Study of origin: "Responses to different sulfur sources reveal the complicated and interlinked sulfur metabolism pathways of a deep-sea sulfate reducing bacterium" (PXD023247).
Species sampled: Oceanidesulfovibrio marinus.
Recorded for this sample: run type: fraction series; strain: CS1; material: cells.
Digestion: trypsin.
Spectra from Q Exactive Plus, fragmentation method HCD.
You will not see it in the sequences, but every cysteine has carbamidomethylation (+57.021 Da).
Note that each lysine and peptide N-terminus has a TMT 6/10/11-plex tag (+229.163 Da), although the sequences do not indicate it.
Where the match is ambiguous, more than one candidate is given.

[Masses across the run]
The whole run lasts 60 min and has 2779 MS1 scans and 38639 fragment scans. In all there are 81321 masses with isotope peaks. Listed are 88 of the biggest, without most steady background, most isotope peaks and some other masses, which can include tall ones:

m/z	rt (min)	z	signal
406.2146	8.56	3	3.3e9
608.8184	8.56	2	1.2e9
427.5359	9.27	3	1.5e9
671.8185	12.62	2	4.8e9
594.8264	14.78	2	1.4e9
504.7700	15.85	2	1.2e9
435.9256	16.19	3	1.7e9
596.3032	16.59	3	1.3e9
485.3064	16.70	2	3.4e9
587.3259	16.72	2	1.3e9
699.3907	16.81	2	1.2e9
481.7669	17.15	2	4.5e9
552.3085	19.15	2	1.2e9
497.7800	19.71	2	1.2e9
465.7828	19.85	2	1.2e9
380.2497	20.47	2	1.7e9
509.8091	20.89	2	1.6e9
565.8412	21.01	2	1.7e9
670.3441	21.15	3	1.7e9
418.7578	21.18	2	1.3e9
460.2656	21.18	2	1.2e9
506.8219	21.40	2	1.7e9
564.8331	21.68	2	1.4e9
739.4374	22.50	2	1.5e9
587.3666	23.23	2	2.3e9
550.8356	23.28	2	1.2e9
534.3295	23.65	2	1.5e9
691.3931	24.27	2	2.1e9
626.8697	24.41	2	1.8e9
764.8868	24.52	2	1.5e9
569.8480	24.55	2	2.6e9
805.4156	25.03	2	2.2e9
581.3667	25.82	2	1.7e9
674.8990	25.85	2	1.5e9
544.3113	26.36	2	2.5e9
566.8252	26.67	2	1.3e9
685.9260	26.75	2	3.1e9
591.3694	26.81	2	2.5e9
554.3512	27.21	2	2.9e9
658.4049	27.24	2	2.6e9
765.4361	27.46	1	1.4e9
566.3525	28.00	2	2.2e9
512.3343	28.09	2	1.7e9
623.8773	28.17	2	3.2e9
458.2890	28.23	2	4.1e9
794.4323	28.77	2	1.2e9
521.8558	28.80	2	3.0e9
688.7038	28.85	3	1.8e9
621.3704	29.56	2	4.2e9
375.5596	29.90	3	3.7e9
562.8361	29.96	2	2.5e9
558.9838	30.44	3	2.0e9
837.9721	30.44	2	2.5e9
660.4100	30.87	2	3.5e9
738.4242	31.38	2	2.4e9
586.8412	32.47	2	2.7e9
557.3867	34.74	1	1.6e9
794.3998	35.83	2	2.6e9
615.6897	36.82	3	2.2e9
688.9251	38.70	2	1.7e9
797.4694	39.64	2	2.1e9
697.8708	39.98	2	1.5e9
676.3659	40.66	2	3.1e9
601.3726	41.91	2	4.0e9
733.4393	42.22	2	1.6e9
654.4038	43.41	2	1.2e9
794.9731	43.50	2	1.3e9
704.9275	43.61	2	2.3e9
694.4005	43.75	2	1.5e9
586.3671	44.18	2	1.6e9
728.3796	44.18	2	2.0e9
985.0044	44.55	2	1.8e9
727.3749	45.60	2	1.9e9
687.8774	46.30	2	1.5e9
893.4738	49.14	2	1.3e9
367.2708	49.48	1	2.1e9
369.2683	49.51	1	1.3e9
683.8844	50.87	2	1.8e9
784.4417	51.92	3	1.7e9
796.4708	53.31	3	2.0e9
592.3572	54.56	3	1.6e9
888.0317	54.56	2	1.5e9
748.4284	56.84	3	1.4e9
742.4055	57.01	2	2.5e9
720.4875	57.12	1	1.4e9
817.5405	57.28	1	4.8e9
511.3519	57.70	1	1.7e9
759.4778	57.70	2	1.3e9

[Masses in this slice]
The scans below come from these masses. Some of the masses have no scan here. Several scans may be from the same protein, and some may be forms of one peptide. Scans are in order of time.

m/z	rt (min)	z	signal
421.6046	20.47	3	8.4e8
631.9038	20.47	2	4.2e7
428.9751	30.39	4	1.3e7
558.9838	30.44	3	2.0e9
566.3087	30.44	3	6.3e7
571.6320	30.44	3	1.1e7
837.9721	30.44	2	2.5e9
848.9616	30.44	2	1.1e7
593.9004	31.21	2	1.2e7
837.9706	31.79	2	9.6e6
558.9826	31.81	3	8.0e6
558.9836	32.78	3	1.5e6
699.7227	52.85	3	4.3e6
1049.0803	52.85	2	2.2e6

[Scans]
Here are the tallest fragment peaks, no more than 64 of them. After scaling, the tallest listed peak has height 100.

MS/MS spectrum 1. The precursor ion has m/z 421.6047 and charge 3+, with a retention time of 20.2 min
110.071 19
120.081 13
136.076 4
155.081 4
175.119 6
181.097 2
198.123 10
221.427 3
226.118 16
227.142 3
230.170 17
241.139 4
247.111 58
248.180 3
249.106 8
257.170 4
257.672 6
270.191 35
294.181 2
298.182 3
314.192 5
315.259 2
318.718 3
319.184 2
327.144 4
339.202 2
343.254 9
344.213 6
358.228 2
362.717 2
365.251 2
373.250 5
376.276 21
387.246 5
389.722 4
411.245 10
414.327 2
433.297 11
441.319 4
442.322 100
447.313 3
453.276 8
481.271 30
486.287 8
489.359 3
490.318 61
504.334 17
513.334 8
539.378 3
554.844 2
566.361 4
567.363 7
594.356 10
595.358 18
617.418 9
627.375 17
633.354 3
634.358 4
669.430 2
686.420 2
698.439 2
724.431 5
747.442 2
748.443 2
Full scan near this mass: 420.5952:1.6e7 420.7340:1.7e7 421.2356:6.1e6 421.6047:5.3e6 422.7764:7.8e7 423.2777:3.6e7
Fragment annotation:
m/z 376.28: y1
m/z 433.30: y2
m/z 490.32: y3
m/z 627.38: y4
m/z 314.19: y4²⁺
m/z 724.43: y5
m/z 362.72: y5²⁺
m/z 411.25: y6²⁺
m/z 343.25: b1
m/z 442.32: b2
m/z 539.38: b3
m/z 387.25: b5²⁺
m/z 315.26: a1
m/z 414.33: a2
m/z 294.18: internal-VPP
m/z 110.07: H immonium
m/z 230.17: cleaved tag
Likeliest peptide: LVPPHGGK, very high

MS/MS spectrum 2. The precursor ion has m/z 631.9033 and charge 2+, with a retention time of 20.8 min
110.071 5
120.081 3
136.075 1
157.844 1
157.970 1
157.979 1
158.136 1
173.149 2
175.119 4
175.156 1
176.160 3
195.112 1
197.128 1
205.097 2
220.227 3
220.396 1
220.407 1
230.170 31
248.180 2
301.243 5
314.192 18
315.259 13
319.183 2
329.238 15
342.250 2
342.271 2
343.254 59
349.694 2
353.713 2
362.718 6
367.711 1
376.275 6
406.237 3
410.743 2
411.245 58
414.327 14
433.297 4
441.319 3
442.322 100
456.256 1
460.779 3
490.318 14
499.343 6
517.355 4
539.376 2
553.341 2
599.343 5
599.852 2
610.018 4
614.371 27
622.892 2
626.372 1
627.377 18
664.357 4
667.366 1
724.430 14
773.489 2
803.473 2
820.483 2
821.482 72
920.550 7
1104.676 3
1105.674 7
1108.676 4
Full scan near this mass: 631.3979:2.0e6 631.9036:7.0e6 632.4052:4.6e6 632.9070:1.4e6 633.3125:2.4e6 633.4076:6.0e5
Same neutral mass as scan 1, at another charge. The peaks in common include that scan's y1, y2, y3, y4, y4²⁺, y5, y5²⁺ and y6²⁺.
Fragment annotation:
m/z 376.28: y1
m/z 433.30: y2
m/z 490.32: y3
m/z 627.38: y4
m/z 314.19: y4²⁺
m/z 724.43: y5
m/z 362.72: y5²⁺
m/z 821.48: y6
m/z 411.25: y6²⁺
m/z 920.55: y7
m/z 460.78: y7²⁺
m/z 343.25: b1
m/z 442.32: b2
m/z 539.38: b3
m/z 773.49: b5
m/z 315.26: a1
m/z 414.33: a2
m/z 622.89: prec-H2O²⁺
m/z 195.11: internal-PP
m/z 197.13: internal-VP
m/z 110.07: H immonium
m/z 230.17: cleaved tag
Likeliest peptide: LVPPHGGK, very high

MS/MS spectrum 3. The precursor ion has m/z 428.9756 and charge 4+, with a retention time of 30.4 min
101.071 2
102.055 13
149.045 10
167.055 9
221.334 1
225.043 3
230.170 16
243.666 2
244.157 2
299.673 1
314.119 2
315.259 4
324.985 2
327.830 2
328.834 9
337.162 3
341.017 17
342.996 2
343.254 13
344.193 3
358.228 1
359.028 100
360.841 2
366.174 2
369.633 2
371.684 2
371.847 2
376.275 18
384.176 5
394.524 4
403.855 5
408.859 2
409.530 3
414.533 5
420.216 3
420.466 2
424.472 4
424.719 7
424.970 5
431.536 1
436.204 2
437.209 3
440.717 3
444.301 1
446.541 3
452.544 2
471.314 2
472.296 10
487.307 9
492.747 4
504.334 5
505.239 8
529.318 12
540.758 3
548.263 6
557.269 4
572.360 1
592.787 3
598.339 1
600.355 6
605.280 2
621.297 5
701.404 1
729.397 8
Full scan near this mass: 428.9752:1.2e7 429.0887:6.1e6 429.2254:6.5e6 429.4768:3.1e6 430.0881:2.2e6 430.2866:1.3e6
Fragment annotation:
m/z 376.28: y1
m/z 504.33: y2
m/z 436.20: y5²⁺
m/z 492.75: y6²⁺
m/z 557.27: y7²⁺
m/z 592.79: y8²⁺
m/z 621.30: y9²⁺
m/z 343.25: b1
m/z 472.30: b2
m/z 529.32: b3
m/z 600.36: b4
m/z 729.40: b5
m/z 487.31: y2-NH3
m/z 244.16: y2-NH3²⁺
m/z 344.19: y4-NH3²⁺
m/z 548.26: y7-H2O²⁺
m/z 315.26: a1
m/z 444.30: a2
m/z 572.36: a4
m/z 701.40: a5
m/z 424.47: prec-H2O⁴⁺
m/z 424.72: prec-NH3⁴⁺
m/z 101.07: Q immonium
m/z 102.06: E immonium
m/z 230.17: cleaved tag
m/z 424.97: prec-NH3⁴⁺ M+1
Likeliest peptide: LEGAELEAEQK plus a calcium ion in place of two protons (+37.947 Da), site not determined, high

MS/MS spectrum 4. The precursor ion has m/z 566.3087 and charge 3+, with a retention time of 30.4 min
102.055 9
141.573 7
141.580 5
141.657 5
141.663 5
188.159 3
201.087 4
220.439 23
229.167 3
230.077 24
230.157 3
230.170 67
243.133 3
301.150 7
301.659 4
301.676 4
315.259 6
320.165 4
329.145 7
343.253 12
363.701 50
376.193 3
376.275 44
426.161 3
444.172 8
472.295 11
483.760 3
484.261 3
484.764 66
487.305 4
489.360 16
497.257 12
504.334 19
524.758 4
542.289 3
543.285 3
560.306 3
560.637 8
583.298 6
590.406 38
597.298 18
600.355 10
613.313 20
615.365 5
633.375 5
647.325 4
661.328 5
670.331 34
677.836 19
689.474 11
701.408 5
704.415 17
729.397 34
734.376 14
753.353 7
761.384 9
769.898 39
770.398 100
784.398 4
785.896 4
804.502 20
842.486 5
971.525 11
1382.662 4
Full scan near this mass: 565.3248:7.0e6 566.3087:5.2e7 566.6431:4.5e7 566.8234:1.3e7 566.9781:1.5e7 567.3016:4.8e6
Relative to scan 3, this peptide measures about 15.97 Da lighter. Recurring here: scan 3's b1, b2, b4, b5, y1 and y2. Shifted by that mass, divided by the ion's charge: that scan's y6²⁺ to 484.76, y9²⁺ to 613.31.
Fragment annotation:
m/z 376.28: y1
m/z 504.33: y2
m/z 633.38: y3
m/z 704.42: y4
m/z 484.76: y6²⁺
m/z 613.31: y9²⁺
m/z 677.84: y10²⁺
m/z 343.25: b1
m/z 472.30: b2
m/z 600.36: b4
m/z 729.40: b5
m/z 842.49: b6
m/z 487.31: y2-NH3
m/z 615.37: y3-H2O
m/z 315.26: a1
m/z 560.31: prec-H2O³⁺
m/z 560.64: prec-NH3³⁺
m/z 329.15: internal-AEQ
m/z 102.06: E immonium
m/z 230.17: cleaved tag
Likeliest peptide: LEGAELEAEQK plus a sodium ion in place of a proton (+21.982 Da), site not determined, high

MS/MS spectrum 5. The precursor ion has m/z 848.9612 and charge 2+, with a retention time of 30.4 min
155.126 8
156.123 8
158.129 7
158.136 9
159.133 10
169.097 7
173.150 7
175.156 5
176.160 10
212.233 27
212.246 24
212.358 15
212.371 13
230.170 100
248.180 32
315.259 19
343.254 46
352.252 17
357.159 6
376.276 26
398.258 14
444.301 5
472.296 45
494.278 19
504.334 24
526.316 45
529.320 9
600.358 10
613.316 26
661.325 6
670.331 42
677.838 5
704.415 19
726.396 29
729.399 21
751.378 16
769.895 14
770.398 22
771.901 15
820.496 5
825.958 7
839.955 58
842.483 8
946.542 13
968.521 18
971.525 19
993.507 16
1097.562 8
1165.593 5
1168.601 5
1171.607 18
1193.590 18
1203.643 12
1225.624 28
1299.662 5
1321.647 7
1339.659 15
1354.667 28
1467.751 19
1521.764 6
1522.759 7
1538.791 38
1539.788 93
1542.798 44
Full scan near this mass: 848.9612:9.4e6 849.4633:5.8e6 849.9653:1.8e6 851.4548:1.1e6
The same neutral mass as scan 4, at another charge and at about the same time. Recurring here: that scan's b4, b5, b6, y1, y2, y4, y9²⁺ and y10²⁺.
Fragment annotation:
m/z 376.28: y1
m/z 504.33: y2
m/z 704.42: y4
m/z 968.52: y6
m/z 1097.56: y7
m/z 1168.60: y8
m/z 1225.62: y9
m/z 613.32: y9²⁺
m/z 1354.67: y10
m/z 677.84: y10²⁺
m/z 343.25: b1
m/z 472.30: b2
m/z 529.32: b3
m/z 600.36: b4
m/z 729.40: b5
m/z 842.48: b6
m/z 993.51: b7
m/z 1193.59: b9
m/z 1321.65: b10
m/z 315.26: a1
m/z 444.30: a2
m/z 1165.59: a9
m/z 839.96: prec-H2O²⁺
m/z 230.17: cleaved tag
Likeliest peptide: LEGAELEAEQK, carrying a sodium ion in place of a proton (+21.982 Da) at an undetermined site, high

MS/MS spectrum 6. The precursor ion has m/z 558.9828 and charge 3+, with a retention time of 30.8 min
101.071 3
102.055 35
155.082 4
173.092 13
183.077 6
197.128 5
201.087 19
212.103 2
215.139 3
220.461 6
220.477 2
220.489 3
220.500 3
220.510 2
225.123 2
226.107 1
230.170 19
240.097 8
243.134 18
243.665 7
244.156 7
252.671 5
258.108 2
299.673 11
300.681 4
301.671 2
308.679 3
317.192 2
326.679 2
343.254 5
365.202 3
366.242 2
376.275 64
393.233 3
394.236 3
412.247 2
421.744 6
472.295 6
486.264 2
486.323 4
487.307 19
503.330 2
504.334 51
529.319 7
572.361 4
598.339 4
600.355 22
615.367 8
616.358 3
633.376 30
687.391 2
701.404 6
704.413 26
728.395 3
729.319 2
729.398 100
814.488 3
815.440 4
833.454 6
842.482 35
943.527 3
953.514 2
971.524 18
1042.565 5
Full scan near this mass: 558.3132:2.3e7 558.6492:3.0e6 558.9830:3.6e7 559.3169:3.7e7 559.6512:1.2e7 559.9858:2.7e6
Against scan 4, this peptide measures about 21.98 Da lighter. Shared peaks include scan 4's b2, b4, b5, b6, y1, y2, y3 and y4.
Fragment annotation:
m/z 376.28: y1
m/z 504.33: y2
m/z 252.67: y2²⁺
m/z 633.38: y3
m/z 317.19: y3²⁺
m/z 704.41: y4
m/z 833.45: y5
m/z 343.25: b1
m/z 472.30: b2
m/z 529.32: b3
m/z 600.36: b4
m/z 729.40: b5
m/z 842.48: b6
m/z 971.52: b7
m/z 1042.57: b8
m/z 486.32: y2-H2O
m/z 487.31: y2-NH3
m/z 244.16: y2-NH3²⁺
m/z 615.37: y3-H2O
m/z 308.68: y3-NH3²⁺
m/z 687.39: y4-NH3
m/z 815.44: y5-H2O
m/z 953.51: b7-H2O
m/z 572.36: a4
m/z 701.40: a5
m/z 814.49: a6
m/z 943.53: a7
m/z 173.09: internal-AE-CO
m/z 183.08: internal-AE-H2O
m/z 201.09: internal-AE
m/z 215.14: internal-EL-CO
m/z 225.12: internal-EL-H2O
m/z 240.10: internal-EQ-H2O
m/z 243.13: internal-EL
m/z 258.11: internal-EQ
m/z 101.07: Q immonium
m/z 102.06: E immonium
m/z 230.17: cleaved tag
Likeliest peptide: LEGAELEAEQK, very high

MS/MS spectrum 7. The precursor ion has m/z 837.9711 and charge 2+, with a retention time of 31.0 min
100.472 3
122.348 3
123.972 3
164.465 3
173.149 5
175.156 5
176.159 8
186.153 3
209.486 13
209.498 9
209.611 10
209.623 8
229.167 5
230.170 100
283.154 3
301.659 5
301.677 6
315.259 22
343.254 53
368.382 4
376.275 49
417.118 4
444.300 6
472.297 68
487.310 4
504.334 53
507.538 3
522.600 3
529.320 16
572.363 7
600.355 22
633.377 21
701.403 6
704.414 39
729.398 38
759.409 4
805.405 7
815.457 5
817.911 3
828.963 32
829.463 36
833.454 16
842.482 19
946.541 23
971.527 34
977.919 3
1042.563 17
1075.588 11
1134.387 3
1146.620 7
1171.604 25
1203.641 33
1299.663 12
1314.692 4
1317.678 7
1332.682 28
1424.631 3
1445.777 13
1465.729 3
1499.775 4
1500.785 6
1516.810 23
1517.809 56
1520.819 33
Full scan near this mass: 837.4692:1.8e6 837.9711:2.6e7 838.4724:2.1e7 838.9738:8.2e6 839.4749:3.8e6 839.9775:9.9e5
The same neutral mass as scan 6, at another charge and at about the same time. Shared peaks include that scan's b6, b7, b8, y1, y2, y3, y4 and y5.
Fragment annotation:
m/z 376.28: y1
m/z 504.33: y2
m/z 633.38: y3
m/z 704.41: y4
m/z 833.45: y5
m/z 946.54: y6
m/z 1075.59: y7
m/z 1146.62: y8
m/z 1203.64: y9
m/z 1332.68: y10
m/z 343.25: b1
m/z 472.30: b2
m/z 529.32: b3
m/z 600.36: b4
m/z 729.40: b5
m/z 842.48: b6
m/z 971.53: b7
m/z 1042.56: b8
m/z 1171.60: b9
m/z 1299.66: b10
m/z 487.31: y2-NH3
m/z 315.26: a1
m/z 444.30: a2
m/z 572.36: a4
m/z 701.40: a5
m/z 828.96: prec-H2O²⁺
m/z 829.46: prec-NH3²⁺
m/z 230.17: cleaved tag
Likeliest peptide: LEGAELEAEQK, very high

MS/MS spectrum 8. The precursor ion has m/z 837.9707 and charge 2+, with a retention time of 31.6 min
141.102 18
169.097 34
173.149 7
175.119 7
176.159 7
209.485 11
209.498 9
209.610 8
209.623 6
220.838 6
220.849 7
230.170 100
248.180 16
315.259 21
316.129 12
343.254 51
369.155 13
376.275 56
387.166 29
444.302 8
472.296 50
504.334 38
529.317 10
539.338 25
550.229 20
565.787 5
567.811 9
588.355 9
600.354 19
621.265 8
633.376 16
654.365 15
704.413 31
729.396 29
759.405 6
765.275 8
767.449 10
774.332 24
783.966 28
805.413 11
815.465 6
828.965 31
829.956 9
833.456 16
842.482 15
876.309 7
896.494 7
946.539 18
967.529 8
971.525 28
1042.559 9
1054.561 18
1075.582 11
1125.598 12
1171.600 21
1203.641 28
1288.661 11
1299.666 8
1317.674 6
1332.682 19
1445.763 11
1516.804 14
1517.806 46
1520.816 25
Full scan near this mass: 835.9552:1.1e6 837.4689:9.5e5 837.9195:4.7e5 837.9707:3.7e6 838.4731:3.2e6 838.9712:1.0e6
The same neutral mass as scan 6, at another charge. Recurring here: scan 6's b6, b7, b8, y1, y2, y3, y4 and y5.
Fragment annotation:
m/z 376.28: y1
m/z 504.33: y2
m/z 633.38: y3
m/z 704.41: y4
m/z 833.46: y5
m/z 946.54: y6
m/z 1075.58: y7
m/z 1203.64: y9
m/z 1332.68: y10
m/z 343.25: b1
m/z 472.30: b2
m/z 529.32: b3
m/z 600.35: b4
m/z 729.40: b5
m/z 842.48: b6
m/z 971.53: b7
m/z 1042.56: b8
m/z 1171.60: b9
m/z 1299.67: b10
m/z 315.26: a1
m/z 444.30: a2
m/z 828.97: prec-H2O²⁺
m/z 230.17: cleaved tag
Likeliest peptide: LEGAELEAEQK, very high

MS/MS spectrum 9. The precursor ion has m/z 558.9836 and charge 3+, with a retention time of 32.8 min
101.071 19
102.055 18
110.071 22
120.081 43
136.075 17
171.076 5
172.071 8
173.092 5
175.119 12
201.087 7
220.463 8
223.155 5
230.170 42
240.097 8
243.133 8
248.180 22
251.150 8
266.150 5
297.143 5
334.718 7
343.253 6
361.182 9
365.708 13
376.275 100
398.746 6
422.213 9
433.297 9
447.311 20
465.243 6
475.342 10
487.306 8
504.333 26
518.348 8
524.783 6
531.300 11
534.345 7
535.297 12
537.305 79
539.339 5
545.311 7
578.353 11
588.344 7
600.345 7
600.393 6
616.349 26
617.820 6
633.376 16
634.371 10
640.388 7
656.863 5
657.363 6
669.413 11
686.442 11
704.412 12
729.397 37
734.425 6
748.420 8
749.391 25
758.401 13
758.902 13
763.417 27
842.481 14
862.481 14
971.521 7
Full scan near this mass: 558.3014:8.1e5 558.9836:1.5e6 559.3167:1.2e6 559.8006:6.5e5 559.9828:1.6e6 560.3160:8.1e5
Same neutral mass as scan 7, at another charge, but 2 min later. Shared peaks include that scan's b1, b5, b6, b7, y1, y2, y3 and y4.
Fragment annotation:
m/z 376.28: y1
m/z 504.33: y2
m/z 633.38: y3
m/z 704.41: y4
m/z 343.25: b1
m/z 729.40: b5
m/z 842.48: b6
m/z 971.52: b7
m/z 487.31: y2-NH3
m/z 616.35: y3-NH3
m/z 101.07: Q immonium
m/z 102.06: E immonium
m/z 230.17: cleaved tag
Likeliest peptide: LEGAELEAEQK, very high

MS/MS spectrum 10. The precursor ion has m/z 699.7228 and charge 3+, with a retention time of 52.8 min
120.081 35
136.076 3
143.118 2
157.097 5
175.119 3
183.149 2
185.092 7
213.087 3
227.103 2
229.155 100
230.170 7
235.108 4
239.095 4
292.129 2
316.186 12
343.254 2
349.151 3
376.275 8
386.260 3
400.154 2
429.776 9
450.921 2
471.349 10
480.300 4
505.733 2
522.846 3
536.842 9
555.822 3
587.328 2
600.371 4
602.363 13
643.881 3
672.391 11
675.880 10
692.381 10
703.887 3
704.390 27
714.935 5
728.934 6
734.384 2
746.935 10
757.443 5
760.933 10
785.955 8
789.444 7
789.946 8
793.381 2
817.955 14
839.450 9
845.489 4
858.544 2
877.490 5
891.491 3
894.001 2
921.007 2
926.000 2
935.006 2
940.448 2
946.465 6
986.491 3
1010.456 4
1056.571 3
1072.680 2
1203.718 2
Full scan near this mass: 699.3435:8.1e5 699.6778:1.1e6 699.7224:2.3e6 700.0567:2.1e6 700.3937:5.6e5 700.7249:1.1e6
Fragment annotation:
m/z 229.16: y2
m/z 316.19: y3
m/z 858.54: b4
m/z 429.78: b4²⁺
m/z 480.30: b5²⁺
m/z 1072.68: b6
m/z 536.84: b6²⁺
m/z 1203.72: b7
m/z 602.36: b7²⁺
m/z 675.88: b8²⁺
m/z 704.39: b9²⁺
m/z 760.93: b10²⁺
m/z 789.44: b11²⁺
m/z 817.96: b12²⁺
m/z 891.49: b13²⁺
m/z 935.01: b14²⁺
m/z 926.00: b14-H2O²⁺
m/z 157.10: internal-SP-CO
m/z 185.09: internal-SP
m/z 235.11: internal-FS
m/z 292.13: internal-GFS
m/z 349.15: internal-GGFS
m/z 120.08: F immonium
m/z 230.17: cleaved tag
m/z 789.95: b11²⁺ M+1
Likeliest peptide: VKGDTIMM[+15.9949]GIGGFSPL, very high

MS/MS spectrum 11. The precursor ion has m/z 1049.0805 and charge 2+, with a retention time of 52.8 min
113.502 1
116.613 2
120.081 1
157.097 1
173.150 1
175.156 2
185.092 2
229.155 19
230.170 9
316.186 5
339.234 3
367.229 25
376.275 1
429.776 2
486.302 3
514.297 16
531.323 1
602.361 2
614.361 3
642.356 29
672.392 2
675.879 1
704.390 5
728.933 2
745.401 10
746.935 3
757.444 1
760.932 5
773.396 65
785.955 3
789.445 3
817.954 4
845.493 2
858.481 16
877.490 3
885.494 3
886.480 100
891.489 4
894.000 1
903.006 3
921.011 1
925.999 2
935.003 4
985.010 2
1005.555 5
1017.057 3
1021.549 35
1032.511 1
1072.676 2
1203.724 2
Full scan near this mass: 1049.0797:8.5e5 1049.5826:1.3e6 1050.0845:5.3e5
Same neutral mass as scan 10, in a different charge state and at about the same time. The peaks in common include that scan's b9²⁺, b10²⁺, b11²⁺, b12²⁺, b13²⁺, b14²⁺, y2 and y3.
Fragment annotation:
m/z 229.16: y2
m/z 316.19: y3
m/z 1072.68: b6
m/z 1203.72: b7
m/z 675.88: b8²⁺
m/z 704.39: b9²⁺
m/z 760.93: b10²⁺
m/z 789.45: b11²⁺
m/z 817.95: b12²⁺
m/z 891.49: b13²⁺
m/z 935.00: b14²⁺
m/z 926.00: b14-H2O²⁺
m/z 120.08: F immonium
m/z 230.17: cleaved tag
Likeliest peptide: VKGDTIMM[+15.9949]GIGGFSPL, high

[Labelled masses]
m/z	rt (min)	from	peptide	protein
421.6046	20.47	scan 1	LVPPHGGK	sat
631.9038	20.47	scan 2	LVPPHGGK	sat
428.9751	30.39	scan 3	LEGAELEAEQK with a calcium ion in place of two protons (+37.947 Da); the site is not settled	sat
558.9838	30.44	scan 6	LEGAELEAEQK	sat
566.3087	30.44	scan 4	LEGAELEAEQK plus a sodium ion in place of a proton (+21.982 Da), site not determined	sat
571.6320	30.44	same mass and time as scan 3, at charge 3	LEGAELEAEQK with a calcium ion in place of two protons (+37.947 Da) (unlocalised)	sat
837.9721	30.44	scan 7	LEGAELEAEQK	sat
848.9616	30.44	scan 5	LEGAELEAEQK with a sodium ion in place of a proton (+21.982 Da); the site is not settled	sat
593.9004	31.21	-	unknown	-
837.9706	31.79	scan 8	LEGAELEAEQK	sat
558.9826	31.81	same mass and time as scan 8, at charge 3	LEGAELEAEQK	sat
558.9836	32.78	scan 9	LEGAELEAEQK	sat
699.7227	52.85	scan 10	VKGDTIMM[+15.9949]GIGGFSPL	sat
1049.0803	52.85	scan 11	VKGDTIMM[+15.9949]GIGGFSPL	sat

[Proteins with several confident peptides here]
- Scans 1, 2, 3, 4, 5, 6, 7, 8, 9, 10 and 11: 3 peptides of sulfate adenylyltransferase (sat, A0A6P1ZKR7). These scans cover residues 4-11, 18-28 and 42-57 of its 428 residues.